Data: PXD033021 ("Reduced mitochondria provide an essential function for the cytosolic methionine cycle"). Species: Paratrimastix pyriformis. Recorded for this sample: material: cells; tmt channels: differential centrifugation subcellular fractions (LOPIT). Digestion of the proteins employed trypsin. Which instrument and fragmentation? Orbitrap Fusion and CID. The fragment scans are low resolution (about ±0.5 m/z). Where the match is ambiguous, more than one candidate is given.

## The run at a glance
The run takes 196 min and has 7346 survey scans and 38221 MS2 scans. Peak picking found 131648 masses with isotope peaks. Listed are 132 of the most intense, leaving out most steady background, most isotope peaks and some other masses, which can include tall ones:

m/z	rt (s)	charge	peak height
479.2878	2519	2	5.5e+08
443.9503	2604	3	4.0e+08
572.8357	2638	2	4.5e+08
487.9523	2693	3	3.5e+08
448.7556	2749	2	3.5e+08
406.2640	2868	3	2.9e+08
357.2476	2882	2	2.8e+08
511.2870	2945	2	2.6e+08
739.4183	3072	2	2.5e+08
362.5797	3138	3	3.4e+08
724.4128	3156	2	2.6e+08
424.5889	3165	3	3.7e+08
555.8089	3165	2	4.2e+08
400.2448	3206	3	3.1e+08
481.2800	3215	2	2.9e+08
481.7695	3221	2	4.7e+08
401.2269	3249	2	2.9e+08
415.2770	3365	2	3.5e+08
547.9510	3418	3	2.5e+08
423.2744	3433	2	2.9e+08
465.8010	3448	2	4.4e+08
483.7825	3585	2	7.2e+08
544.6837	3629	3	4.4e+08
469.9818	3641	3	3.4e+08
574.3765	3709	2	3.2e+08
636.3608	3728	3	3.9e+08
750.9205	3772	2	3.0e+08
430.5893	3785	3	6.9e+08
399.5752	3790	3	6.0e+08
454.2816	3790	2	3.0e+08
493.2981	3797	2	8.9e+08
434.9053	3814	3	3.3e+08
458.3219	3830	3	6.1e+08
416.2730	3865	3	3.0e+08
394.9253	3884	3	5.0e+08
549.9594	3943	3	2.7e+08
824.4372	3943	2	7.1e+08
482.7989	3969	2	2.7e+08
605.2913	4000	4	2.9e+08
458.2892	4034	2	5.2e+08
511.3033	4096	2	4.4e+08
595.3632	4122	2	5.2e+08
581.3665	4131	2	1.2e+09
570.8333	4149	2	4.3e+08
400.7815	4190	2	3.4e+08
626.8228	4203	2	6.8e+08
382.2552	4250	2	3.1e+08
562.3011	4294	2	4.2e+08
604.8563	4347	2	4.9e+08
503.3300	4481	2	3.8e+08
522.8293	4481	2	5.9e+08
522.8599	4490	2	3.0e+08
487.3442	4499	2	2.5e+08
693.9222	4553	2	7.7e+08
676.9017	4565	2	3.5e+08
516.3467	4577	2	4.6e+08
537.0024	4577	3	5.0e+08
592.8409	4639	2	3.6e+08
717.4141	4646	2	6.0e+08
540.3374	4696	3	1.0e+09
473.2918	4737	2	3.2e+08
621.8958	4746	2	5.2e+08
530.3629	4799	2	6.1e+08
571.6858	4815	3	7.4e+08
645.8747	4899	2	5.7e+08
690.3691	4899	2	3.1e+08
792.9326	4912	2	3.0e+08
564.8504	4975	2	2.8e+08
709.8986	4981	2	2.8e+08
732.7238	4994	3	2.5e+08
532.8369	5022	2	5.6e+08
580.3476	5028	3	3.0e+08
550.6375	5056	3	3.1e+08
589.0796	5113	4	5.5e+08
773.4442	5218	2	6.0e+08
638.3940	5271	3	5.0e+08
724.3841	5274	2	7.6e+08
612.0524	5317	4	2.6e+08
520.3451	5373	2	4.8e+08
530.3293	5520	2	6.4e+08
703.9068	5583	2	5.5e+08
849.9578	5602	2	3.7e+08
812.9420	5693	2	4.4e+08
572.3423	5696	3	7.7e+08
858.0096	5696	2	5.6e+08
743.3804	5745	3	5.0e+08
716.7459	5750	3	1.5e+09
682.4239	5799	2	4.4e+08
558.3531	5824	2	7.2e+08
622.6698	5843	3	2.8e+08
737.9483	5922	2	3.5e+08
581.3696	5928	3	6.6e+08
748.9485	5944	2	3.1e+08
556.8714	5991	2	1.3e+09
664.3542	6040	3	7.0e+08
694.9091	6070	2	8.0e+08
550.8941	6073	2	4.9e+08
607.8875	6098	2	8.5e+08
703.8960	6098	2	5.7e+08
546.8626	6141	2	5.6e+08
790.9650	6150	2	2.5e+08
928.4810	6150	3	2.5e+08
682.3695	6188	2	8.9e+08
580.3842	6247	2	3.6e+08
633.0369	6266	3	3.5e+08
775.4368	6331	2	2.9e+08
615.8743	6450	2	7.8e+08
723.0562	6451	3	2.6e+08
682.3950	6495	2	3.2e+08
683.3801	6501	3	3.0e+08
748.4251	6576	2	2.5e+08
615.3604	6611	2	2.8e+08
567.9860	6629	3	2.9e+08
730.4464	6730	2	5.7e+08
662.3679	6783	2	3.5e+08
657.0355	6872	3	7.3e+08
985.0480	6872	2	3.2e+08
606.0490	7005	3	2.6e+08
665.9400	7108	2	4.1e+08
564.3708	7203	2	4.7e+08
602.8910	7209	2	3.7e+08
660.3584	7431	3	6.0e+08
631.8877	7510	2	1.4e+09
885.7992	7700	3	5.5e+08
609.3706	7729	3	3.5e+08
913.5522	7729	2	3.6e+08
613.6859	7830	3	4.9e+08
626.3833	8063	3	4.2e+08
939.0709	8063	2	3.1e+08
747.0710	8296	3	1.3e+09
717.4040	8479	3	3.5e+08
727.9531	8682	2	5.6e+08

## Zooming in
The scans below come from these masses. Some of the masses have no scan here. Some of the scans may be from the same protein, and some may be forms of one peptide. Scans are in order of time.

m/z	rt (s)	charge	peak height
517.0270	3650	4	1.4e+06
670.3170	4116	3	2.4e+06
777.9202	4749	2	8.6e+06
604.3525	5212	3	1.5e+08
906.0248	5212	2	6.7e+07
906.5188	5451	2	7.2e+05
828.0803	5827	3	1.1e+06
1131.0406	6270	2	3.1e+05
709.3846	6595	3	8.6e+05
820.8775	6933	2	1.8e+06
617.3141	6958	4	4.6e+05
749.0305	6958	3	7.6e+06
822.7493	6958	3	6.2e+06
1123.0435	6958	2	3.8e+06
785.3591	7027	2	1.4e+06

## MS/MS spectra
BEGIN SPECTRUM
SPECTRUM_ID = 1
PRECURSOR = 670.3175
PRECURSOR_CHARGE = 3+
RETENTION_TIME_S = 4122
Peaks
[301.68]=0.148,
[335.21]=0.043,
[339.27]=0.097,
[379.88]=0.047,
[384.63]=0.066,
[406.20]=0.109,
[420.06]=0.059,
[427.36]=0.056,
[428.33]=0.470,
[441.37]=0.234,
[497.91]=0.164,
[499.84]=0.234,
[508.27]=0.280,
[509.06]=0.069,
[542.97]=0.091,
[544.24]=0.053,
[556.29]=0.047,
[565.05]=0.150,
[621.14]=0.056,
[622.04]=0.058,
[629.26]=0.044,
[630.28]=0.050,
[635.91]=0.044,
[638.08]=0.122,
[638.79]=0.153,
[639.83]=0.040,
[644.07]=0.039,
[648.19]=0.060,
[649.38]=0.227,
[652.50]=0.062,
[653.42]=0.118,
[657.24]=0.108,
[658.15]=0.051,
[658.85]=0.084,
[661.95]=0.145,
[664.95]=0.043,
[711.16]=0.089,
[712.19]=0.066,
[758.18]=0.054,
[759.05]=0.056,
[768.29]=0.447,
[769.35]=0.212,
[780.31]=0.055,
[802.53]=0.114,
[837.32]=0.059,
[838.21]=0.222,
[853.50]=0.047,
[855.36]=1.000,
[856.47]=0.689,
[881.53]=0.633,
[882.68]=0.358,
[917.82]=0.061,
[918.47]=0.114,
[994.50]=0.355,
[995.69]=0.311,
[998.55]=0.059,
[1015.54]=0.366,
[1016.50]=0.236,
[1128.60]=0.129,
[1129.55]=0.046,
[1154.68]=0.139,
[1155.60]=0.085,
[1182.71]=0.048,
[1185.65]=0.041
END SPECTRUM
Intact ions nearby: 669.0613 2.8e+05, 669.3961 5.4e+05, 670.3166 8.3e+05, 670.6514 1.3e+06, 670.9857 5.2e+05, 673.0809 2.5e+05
Peak annotations:
335.21: y2 +C(cam)R
406.20: y3 +A
657.24: y5 +NH
379.88: y6++ +T
855.36: y7 +P
428.33: y7++
1015.54: y8 +C(cam)
508.27: y8++
339.27: y8+++
1128.60: y9 +L
565.05: y9++
711.16: b4
768.29: b5 +G
881.53: b6 +L
441.37: b6++
994.50: b7 +L
497.91: b7++
1154.68: b8 +C(cam)
802.53: b12++
838.21: b13++ +A
658.15: y5 iso1
769.35: b5 iso1
856.47: y7 iso1
882.68: b6 iso1
1016.50: y8 iso1
1129.55: y9 iso1
1155.60: b8 iso1
Likeliest peptide: (tmt)-GYTC(cam)GLLC(cam)PTNHAC(cam)R
P(correct): 99%
Source protein: dihydropyrimidine dehydrogenase (NADP(+)) (PAPYR_2780, A0ABQ8UP25)

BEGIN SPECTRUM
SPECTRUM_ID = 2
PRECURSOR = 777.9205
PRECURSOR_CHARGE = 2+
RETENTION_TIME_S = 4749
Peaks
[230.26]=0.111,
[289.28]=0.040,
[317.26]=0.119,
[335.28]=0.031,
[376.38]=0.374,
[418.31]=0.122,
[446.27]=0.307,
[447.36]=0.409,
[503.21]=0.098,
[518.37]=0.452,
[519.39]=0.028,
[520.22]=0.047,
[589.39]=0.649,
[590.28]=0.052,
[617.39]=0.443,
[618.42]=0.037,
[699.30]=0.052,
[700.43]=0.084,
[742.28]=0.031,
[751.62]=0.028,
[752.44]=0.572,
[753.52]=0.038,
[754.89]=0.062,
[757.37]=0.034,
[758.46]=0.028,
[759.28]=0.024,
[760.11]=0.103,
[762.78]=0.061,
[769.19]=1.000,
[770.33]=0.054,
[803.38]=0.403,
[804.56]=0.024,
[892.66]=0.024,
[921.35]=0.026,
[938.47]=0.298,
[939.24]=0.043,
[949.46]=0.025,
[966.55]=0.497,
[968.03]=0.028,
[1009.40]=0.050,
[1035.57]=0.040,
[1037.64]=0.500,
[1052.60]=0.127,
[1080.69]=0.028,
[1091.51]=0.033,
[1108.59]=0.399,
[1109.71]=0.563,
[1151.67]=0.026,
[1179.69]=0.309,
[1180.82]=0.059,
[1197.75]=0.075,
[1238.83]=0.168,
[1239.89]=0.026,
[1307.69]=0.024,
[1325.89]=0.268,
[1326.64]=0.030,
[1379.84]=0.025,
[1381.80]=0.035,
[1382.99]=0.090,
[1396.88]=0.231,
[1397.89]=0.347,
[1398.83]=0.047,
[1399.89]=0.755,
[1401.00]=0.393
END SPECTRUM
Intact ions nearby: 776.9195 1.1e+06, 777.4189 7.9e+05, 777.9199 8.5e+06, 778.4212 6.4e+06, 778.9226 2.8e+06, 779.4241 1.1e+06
Peak annotations:
376.38: y1 +K(tmt)
447.36: y2 +A
518.37: y3 +A
589.39: y4 +A
752.44: y5 +Y
1052.60: y7 +NW
1109.71: y8 +G
1238.83: y9 +E
317.26: b1 +(tmt)-S
446.27: b2 +E
503.21: b3 +G
617.39: b4 +N
803.38: b5 +W
966.55: b6 +Y
1037.64: b7 +A
1108.59: b8 +A
1179.69: b9 +A
1035.57: y7-NH3
949.46: b6-NH3
1091.51: b8-NH3
289.28: a1
418.31: a2
1151.67: a9
938.47: y6 or a6
769.19: precursor-H2O++
519.39: y3 iso1
590.28: y4 iso1
618.42: b4 iso1
753.52: y5 iso1
804.56: b5 iso1
1180.82: b9 iso1
1239.89: y9 iso1
Likeliest peptide: (tmt)-SEGNWYAAAK(tmt)
P(correct): 99%
Source protein: dihydropyrimidine dehydrogenase (NADP(+)) (PAPYR_2780, A0ABQ8UP25)

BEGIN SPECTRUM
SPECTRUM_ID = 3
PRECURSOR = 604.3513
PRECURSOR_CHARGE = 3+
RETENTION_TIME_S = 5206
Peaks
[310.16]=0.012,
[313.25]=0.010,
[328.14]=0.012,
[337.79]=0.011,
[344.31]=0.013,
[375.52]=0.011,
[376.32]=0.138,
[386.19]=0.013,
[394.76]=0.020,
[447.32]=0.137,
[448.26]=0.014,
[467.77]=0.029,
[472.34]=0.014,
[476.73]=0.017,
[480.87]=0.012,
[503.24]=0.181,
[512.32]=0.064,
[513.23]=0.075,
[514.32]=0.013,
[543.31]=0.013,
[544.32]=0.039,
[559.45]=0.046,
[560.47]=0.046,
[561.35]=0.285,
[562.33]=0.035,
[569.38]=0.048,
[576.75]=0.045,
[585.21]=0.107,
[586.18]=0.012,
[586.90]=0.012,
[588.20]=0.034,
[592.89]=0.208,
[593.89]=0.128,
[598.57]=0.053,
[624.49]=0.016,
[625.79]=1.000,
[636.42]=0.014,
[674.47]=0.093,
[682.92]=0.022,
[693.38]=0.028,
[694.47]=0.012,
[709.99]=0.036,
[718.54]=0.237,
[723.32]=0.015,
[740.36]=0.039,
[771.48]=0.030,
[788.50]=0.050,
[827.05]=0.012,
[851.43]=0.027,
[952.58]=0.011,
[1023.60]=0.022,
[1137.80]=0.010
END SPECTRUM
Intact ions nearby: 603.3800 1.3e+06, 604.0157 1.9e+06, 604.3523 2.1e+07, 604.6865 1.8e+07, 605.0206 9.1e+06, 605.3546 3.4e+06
Peak annotations:
376.32: y1 +K(tmt)
447.32: y2 +A
561.35: y3 +N
674.47: y4 +L
788.50: y5 +N
512.32: b3 +(tmt)-NPA
851.43: b6 +IPE
952.58: b7 +T
1023.60: b8 +A
569.38: b9++ +N
625.79: b10++ +L
682.92: b11++ +N
718.54: b12++ +A
544.32: y3-NH3
771.48: y5-NH3
467.77: b7-H2O++
503.24: b8-H2O++
560.47: b9-H2O++
585.21: y9-H2O++ or y9-NH3++
598.57: precursor-H2O+++
448.26: y2 iso1
562.33: y3 iso1
Likeliest peptide: (tmt)-NPAIPETANLNAK(tmt)
P(correct): 99%
Source protein: dihydropyrimidine dehydrogenase (NADP(+)) (PAPYR_2780, A0ABQ8UP25)

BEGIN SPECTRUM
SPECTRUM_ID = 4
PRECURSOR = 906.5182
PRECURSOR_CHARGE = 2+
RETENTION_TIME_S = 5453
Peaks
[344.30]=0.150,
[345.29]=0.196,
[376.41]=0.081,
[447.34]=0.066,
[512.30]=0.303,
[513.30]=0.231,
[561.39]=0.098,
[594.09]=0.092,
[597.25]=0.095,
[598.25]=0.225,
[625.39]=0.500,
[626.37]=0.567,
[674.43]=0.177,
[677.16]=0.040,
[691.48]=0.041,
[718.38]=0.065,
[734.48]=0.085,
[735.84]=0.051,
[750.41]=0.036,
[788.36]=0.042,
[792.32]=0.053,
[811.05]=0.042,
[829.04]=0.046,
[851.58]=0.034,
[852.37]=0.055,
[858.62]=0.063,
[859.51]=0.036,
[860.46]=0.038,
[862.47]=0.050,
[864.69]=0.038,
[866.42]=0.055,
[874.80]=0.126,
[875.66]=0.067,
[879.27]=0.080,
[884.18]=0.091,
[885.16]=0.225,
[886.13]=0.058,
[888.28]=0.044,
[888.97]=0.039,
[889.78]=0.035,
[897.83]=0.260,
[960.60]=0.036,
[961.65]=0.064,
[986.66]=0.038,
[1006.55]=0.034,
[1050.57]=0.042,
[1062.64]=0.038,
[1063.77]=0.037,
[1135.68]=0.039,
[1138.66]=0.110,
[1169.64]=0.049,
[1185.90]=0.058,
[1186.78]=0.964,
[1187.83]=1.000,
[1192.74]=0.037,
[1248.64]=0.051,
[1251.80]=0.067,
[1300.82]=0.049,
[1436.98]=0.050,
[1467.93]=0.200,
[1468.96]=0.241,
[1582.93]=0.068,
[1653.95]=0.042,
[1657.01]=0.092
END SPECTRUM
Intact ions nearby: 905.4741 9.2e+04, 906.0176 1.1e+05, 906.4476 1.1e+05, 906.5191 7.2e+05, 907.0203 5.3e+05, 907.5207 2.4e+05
Compared with scan 3, this peptide measures about 0.99 Da heavier. Shared peaks include scan 3's y1, y2, y3 and y4.
Peak annotations:
376.41: y1 +K(tmt)
447.34: y2 +A
561.39: y3 +N
674.43: y4 +L
960.60: y7 +TAN
1186.78: y9 +PE
594.09: y9++
1467.93: y12 +PAI
734.48: y12++
345.29: b1 +(tmt)-N(deam)
513.30: b3 +PA
626.37: b4 +I
1138.66: b9
1251.80: b10 +L
1169.64: y9-NH3
1006.55: b8-H2O
897.83: precursor-H2O++
Likeliest peptide: (tmt)-N(deam)PAIPETANLNAK(tmt)
P(correct): 50%
Lower-ranked matches: (tmt)-NPAIPETAN(deam)LNAK(tmt), probability 20%
Localization is not certain.
Source protein: dihydropyrimidine dehydrogenase (NADP(+)) (PAPYR_2780, A0ABQ8UP25), if the peptide is right

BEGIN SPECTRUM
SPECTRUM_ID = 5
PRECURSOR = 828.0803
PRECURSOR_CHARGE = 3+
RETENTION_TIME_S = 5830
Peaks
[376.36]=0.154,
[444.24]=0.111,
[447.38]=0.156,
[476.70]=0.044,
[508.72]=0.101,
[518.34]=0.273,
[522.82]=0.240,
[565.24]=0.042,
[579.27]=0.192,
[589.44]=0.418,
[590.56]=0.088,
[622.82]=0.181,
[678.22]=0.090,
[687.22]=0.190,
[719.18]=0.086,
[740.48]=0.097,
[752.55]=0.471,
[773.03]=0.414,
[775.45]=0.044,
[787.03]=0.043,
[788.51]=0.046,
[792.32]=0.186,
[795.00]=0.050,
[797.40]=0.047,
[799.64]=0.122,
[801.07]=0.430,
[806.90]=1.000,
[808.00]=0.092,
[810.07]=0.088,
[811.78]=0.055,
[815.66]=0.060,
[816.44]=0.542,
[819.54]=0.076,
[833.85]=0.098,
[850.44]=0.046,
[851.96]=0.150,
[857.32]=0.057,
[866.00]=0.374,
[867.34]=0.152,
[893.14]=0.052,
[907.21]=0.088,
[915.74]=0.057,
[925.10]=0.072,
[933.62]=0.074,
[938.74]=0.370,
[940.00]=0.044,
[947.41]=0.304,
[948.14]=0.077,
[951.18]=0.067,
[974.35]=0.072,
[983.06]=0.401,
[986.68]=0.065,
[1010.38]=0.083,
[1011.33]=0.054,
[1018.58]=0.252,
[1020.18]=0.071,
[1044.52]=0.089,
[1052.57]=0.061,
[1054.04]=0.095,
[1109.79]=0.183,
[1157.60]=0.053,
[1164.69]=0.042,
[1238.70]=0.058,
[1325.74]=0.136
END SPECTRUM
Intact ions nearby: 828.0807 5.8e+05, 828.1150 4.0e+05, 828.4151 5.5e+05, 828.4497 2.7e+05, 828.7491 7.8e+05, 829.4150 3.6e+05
Against scan 2, the neutral mass is about 927.39 Da heavier. Shared peaks include scan 2's y1, y2, y3, y4, y5, y7, y8 and y9.
Peak annotations:
376.36: y1 +K(tmt)
447.38: y2 +A
518.34: y3 +A
589.44: y4 +A
752.55: y5 +Y
938.74: y6 +W
1052.57: y7 +N
1109.79: y8 +G
1238.70: y9 +E
1325.74: y10 +S
788.51: y12++ +HL
1020.18: y16++
444.24: b2 +(tmt)-VD
850.44: b5 +QM(ox)M
1044.52: b7 +GH
522.82: b7++
1157.60: b8 +L
579.27: b8++
622.82: b9++ +S
687.22: b10++ +E
773.03: b12++ +GN
866.00: b13++ +W
947.41: b14++ +Y
983.06: b15++ +A
1018.58: b16++ +A
1054.04: b17++ +A
590.56: y4 iso1
Likeliest peptide: (tmt)-VDQM(ox)MGHLSEGNWYAAAK(tmt)
P(correct): 70%
Lower-ranked matches: (tmt)-VDQMM(ox)GHLSEGNWYAAAK(tmt), probability 25%
Localization is not certain.
Source protein: dihydropyrimidine dehydrogenase (NADP(+)) (PAPYR_2780, A0ABQ8UP25)

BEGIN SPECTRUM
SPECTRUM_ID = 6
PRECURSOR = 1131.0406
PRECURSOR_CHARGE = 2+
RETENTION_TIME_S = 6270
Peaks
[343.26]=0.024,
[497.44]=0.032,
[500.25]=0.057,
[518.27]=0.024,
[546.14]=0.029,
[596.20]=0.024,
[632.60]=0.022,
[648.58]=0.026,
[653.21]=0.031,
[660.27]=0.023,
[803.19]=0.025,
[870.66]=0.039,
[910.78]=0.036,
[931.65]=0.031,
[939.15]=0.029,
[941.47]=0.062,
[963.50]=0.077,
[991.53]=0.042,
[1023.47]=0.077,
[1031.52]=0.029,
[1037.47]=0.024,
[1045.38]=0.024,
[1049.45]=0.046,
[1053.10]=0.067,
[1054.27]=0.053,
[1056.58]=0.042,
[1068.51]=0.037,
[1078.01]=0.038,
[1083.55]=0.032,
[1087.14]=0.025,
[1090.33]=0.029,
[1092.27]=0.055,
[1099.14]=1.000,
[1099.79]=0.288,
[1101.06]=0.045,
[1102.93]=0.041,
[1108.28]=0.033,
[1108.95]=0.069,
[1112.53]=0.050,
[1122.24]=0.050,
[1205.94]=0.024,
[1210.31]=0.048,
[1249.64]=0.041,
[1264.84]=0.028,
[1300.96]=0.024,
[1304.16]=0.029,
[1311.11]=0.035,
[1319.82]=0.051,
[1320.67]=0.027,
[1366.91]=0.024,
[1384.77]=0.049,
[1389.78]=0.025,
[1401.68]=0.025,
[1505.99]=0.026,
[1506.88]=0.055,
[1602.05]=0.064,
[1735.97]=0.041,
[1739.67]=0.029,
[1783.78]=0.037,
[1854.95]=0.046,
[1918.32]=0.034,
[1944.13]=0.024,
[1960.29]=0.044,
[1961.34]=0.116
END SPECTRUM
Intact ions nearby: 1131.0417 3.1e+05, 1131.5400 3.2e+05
Peak annotations:
941.47: y8
1384.77: y13
343.26: b1 +(tmt)-I
1031.52: b8
1389.78: b12-H2O
632.60: a4
1122.24: precursor-H2O++
Likeliest peptide: (tmt)-IAM(ox)VGC(cam)GPASMSC(cam)ATYLAR
P(correct): 90%
Source protein: dihydropyrimidine dehydrogenase (NADP(+)) (PAPYR_2780, A0ABQ8UP25)

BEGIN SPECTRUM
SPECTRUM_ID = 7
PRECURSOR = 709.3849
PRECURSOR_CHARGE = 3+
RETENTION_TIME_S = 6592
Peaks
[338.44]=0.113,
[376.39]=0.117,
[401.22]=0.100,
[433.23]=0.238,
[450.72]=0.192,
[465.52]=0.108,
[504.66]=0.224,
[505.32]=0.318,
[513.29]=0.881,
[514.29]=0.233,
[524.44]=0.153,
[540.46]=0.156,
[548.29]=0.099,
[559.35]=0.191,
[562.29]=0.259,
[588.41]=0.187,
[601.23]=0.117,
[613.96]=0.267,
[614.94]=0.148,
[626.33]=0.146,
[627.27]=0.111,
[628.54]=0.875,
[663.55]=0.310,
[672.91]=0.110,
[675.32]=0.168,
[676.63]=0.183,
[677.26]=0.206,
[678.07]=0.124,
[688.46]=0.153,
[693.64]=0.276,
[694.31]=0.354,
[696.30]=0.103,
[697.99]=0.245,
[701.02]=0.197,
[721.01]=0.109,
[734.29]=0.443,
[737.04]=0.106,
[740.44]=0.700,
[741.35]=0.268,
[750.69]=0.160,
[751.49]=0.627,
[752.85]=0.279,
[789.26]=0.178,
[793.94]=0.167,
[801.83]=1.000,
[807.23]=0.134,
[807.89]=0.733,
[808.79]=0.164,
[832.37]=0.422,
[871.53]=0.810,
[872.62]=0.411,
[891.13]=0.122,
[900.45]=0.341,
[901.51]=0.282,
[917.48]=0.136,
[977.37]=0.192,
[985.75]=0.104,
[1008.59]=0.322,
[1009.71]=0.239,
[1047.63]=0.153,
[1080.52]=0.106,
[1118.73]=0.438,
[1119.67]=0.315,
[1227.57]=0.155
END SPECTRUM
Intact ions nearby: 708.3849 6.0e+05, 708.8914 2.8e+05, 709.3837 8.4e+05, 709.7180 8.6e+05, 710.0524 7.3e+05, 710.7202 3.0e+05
Peak annotations:
513.29: y4
626.33: y5 +I
740.44: y6 +N
871.53: y7 +M
1008.59: y8 +H
540.46: y9++ +A
613.96: y10++ +F
663.55: y11++ +V
601.23: b4
900.45: b7 +AEV
1047.63: b8 +F
524.44: b8++
1118.73: b9 +A
628.54: b10++ +H
694.31: b11++ +M
807.89: b13++ +NI
401.22: a2 or b6++
514.29: y4 iso1
741.35: y6 iso1
872.62: y7 iso1
1009.71: y8 iso1
1119.67: b9 iso1
Likeliest peptide: (tmt)-QAATAEVFAHMNIPQIR
P(correct): 99%
Source protein: dihydropyrimidine dehydrogenase (NADP(+)) (PAPYR_2780, A0ABQ8UP25)

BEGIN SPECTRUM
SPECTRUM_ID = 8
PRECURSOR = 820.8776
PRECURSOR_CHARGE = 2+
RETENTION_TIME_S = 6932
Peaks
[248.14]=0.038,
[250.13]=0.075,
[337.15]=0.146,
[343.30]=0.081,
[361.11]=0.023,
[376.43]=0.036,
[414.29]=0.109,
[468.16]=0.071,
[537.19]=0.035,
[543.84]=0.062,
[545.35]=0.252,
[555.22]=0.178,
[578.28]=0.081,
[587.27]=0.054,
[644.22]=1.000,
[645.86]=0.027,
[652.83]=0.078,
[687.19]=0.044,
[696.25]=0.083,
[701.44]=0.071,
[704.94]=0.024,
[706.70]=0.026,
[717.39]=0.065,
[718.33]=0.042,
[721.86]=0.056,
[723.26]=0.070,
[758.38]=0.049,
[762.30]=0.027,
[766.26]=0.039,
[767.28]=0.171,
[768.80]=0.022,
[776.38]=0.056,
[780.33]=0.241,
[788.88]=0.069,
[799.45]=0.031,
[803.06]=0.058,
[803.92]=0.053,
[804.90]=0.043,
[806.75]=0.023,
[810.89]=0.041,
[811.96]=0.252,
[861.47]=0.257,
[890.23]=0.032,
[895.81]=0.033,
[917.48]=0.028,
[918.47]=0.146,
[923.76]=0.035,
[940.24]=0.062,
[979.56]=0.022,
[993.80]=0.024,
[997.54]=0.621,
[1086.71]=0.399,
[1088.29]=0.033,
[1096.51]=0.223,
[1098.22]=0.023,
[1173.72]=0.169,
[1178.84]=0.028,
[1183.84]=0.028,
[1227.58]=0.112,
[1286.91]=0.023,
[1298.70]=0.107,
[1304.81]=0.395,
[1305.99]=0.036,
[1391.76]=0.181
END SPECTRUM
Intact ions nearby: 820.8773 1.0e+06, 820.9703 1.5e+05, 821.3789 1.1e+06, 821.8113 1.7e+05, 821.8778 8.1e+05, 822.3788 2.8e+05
Peak annotations:
250.13: y2 +C(cam)A
337.15: y3 +S
468.16: y4 +M
555.22: y5 +S
723.26: y7 +PA
780.33: y8 +G
1096.51: y11 +VGC(cam)
1227.58: y12 +M
1298.70: y13 +A
343.30: b1 +(tmt)-I
414.29: b2 +A
545.35: b3 +M
701.44: b5 +VG
861.47: b6 +C(cam)
918.47: b7 +G
1086.71: b9 +PA
1173.72: b10 +S
1304.81: b11 +M
1391.76: b12 +S
537.19: y5-H2O
762.30: y8-H2O
997.54: y10 or b8-H2O
811.96: precursor-H2O++
1305.99: b11 iso1
Likeliest peptide: (tmt)-IAMVGC(cam)GPASMSC(cam)A
P(correct): 99%
Source protein: dihydropyrimidine dehydrogenase (NADP(+)) (PAPYR_2780, A0ABQ8UP25)

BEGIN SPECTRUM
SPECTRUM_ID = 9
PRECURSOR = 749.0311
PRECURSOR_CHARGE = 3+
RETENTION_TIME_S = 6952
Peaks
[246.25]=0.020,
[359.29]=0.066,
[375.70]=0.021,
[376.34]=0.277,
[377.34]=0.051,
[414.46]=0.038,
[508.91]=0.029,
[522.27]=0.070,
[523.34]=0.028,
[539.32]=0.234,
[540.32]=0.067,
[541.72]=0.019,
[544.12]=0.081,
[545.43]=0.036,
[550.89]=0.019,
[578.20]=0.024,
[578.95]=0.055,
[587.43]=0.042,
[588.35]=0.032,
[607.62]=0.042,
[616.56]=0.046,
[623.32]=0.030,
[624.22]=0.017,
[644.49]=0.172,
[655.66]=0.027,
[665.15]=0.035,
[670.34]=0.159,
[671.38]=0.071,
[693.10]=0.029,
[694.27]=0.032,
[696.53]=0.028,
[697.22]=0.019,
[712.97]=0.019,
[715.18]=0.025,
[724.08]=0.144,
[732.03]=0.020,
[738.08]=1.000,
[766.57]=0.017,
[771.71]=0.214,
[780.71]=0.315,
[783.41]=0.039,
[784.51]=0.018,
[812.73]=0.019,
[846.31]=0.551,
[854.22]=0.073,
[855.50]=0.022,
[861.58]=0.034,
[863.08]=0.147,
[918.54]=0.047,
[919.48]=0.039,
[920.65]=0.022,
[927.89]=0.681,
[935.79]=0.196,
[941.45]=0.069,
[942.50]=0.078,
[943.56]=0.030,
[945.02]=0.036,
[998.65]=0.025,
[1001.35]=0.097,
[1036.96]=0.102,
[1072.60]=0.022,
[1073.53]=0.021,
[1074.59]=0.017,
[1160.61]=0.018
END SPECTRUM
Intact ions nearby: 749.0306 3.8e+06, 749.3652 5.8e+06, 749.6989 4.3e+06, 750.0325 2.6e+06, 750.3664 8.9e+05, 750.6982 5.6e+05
Compared with scan 8, the neutral mass is about 604.33 Da heavier. The peaks in common include scan 8's b3, b6 and b7. Moved by the same mass: that scan's y3 to 941.45 (y8 here), y4 to 1072.60 (y9 here).
Peak annotations:
246.25: y2 +AR
359.29: y3 +L
522.27: y4 +Y
623.32: y5 +T
941.45: y8 +SC(cam)A
1072.60: y9 +M
545.43: b3 +(tmt)-IAM
644.49: b4 +V
861.58: b6 +GC(cam)
918.54: b7 +G
544.12: b9++ +PA
587.43: b10++ +S
696.53: b12++ +MS
523.34: y4 iso1
Likeliest peptide: (tmt)-IAMVGC(cam)GPASMSC(cam)ATYLAR
P(correct): 90%
Source protein: dihydropyrimidine dehydrogenase (NADP(+)) (PAPYR_2780, A0ABQ8UP25)

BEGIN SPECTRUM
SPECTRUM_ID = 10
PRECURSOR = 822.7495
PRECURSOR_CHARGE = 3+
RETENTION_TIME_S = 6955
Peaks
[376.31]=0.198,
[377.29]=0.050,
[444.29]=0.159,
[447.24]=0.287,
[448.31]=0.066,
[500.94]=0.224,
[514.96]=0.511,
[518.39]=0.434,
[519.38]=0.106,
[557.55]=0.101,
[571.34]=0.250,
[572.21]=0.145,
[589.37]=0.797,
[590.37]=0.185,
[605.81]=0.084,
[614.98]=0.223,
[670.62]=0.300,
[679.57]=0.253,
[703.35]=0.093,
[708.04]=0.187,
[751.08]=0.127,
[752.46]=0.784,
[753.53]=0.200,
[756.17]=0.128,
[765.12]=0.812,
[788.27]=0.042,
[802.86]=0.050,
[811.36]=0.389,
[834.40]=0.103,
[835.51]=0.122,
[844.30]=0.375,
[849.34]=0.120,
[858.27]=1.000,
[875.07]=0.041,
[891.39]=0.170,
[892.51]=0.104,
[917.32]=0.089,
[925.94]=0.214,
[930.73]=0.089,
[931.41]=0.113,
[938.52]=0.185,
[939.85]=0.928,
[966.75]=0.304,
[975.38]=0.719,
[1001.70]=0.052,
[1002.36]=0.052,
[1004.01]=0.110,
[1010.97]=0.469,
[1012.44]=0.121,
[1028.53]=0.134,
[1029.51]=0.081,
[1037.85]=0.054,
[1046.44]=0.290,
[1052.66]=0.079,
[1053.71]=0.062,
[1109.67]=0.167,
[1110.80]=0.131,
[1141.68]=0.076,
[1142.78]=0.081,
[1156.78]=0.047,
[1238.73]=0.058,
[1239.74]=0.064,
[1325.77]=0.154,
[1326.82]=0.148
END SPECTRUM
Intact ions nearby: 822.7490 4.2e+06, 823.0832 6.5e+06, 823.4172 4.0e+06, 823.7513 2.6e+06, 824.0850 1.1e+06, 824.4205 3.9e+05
Against scan 2, the neutral mass is about 911.40 Da heavier. Recurring here: that scan's y1, y2, y3, y4, y5, y7, y8 and y9.
Peak annotations:
376.31: y1 +K(tmt)
447.24: y2 +A
518.39: y3 +A
589.37: y4 +A
752.46: y5 +Y
938.52: y6 +W
1052.66: y7 +N
1109.67: y8 +G
1238.73: y9 +E
1325.77: y10 +S
788.27: y12++ +HL
1012.44: y16++
444.29: b2 +(tmt)-VD
703.35: b4 +QM
834.40: b5 +M
891.39: b6 +G
1028.53: b7 +H
514.96: b7++
1141.68: b8 +L
614.98: b9++ +S
679.57: b10++ +E
708.04: b11++ +G
765.12: b12++ +N
858.27: b13++ +W
939.85: b14++ +Y
975.38: b15++ +A
1010.97: b16++ +A
1046.44: b17++ +A
605.81: b9-H2O++
1001.70: b16-H2O++
571.34: y4-H2O or b8++
377.29: y1 iso1
448.31: y2 iso1
519.38: y3 iso1
590.37: y4 iso1
753.53: y5 iso1
892.51: b6 iso1
1029.51: b7 iso1
1053.71: y7 iso1
1110.80: y8 iso1
1326.82: y10 iso1
Likeliest peptide: (tmt)-VDQMMGHLSEGNWYAAAK(tmt)
P(correct): 99%
Source protein: dihydropyrimidine dehydrogenase (NADP(+)) (PAPYR_2780, A0ABQ8UP25)

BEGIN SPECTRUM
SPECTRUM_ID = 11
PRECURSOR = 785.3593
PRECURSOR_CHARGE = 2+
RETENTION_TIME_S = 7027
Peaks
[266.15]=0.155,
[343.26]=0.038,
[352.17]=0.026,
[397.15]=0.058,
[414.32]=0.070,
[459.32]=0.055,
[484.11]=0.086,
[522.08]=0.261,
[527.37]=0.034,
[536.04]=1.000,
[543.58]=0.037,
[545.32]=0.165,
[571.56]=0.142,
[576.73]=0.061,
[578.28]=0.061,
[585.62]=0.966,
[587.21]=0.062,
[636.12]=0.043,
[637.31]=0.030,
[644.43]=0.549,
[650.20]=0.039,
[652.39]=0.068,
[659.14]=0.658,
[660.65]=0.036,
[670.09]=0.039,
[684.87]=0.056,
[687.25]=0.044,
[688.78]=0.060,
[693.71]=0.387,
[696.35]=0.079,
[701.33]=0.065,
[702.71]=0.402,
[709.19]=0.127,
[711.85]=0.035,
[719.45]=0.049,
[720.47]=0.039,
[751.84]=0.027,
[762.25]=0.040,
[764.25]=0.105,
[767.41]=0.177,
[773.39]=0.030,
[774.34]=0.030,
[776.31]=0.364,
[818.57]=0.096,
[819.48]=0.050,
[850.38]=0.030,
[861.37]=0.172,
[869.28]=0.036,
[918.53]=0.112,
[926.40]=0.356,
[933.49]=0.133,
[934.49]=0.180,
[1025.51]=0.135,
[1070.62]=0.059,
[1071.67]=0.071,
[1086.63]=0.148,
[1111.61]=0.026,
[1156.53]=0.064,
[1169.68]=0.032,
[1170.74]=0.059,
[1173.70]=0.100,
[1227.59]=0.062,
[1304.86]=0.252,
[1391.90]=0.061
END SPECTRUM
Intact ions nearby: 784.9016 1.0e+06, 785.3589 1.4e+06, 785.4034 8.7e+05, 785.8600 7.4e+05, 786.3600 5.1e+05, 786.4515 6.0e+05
Compared with scan 8, the neutral mass is about 71.04 Da lighter. The peaks in common include scan 8's b3, b5, b6, b7, b9, b10, b11 and b12. Shifted by that mass: that scan's y3 to 266.15 (y2 here), y4 to 397.15 (y3 here), y5 to 484.11 (y4 here), y7 to 652.39 (y6 here), y8 to 709.19 (y7 here).
Peak annotations:
266.15: y2 +SC(cam)
397.15: y3 +M
484.11: y4 +S
652.39: y6 +PA
709.19: y7 +G
869.28: y8 +C(cam)
926.40: y9 +G
1025.51: y10 +V
1156.53: y11 +M
1227.59: y12 +A
343.26: b1 +(tmt)-I
414.32: b2 +A
545.32: b3 +M
644.43: b4 +V
701.33: b5 +G
861.37: b6 +C(cam)
918.53: b7 +G
1086.63: b9 +PA
1173.70: b10 +S
1304.86: b11 +M
1391.90: b12 +S
527.37: b3-H2O
776.31: precursor-H2O++
Likeliest peptide: (tmt)-IAMVGC(cam)GPASMSC(cam)
P(correct): 99%
Source protein: dihydropyrimidine dehydrogenase (NADP(+)) (PAPYR_2780, A0ABQ8UP25)

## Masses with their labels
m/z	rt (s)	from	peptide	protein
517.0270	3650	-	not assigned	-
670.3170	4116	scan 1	(tmt)-GYTC(cam)GLLC(cam)PTNHAC(cam)R	dihydropyrimidine dehydrogenase (NADP(+)) (A0ABQ8UP25)
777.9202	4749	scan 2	(tmt)-SEGNWYAAAK(tmt)	dihydropyrimidine dehydrogenase (NADP(+)) (A0ABQ8UP25)
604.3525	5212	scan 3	(tmt)-NPAIPETANLNAK(tmt)	dihydropyrimidine dehydrogenase (NADP(+)) (A0ABQ8UP25)
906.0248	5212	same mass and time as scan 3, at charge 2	(tmt)-NPAIPETANLNAK(tmt)	dihydropyrimidine dehydrogenase (NADP(+)) (A0ABQ8UP25)
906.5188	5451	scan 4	(tmt)-N(deam)PAIPETANLNAK(tmt) (uncertain)	dihydropyrimidine dehydrogenase (NADP(+)) (A0ABQ8UP25), if the peptide is right
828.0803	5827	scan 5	(tmt)-VDQM(ox)MGHLSEGNWYAAAK(tmt) (site uncertain)	dihydropyrimidine dehydrogenase (NADP(+)) (A0ABQ8UP25)
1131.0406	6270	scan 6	(tmt)-IAM(ox)VGC(cam)GPASMSC(cam)ATYLAR	dihydropyrimidine dehydrogenase (NADP(+)) (A0ABQ8UP25)
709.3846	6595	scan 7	(tmt)-QAATAEVFAHMNIPQIR	dihydropyrimidine dehydrogenase (NADP(+)) (A0ABQ8UP25)
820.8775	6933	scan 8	(tmt)-IAMVGC(cam)GPASMSC(cam)A	dihydropyrimidine dehydrogenase (NADP(+)) (A0ABQ8UP25)
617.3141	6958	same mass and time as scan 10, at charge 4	(tmt)-VDQMMGHLSEGNWYAAAK(tmt)	dihydropyrimidine dehydrogenase (NADP(+)) (A0ABQ8UP25)
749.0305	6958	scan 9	(tmt)-IAMVGC(cam)GPASMSC(cam)ATYLAR	dihydropyrimidine dehydrogenase (NADP(+)) (A0ABQ8UP25)
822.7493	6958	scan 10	(tmt)-VDQMMGHLSEGNWYAAAK(tmt)	dihydropyrimidine dehydrogenase (NADP(+)) (A0ABQ8UP25)
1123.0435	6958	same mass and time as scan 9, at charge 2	(tmt)-IAMVGC(cam)GPASMSC(cam)ATYLAR	dihydropyrimidine dehydrogenase (NADP(+)) (A0ABQ8UP25)
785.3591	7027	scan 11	(tmt)-IAMVGC(cam)GPASMSC(cam)	dihydropyrimidine dehydrogenase (NADP(+)) (A0ABQ8UP25)

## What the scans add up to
- Scans 1, 2, 3, 5, 6, 7, 8, 9, 10 and 11: 8 peptides of dihydropyrimidine dehydrogenase (NADP(+)) (PAPYR_2780, A0ABQ8UP25). These scans cover residues 96-113, 122-136 and 155-203 of its 1051 residues. Scan 4 may belong here too.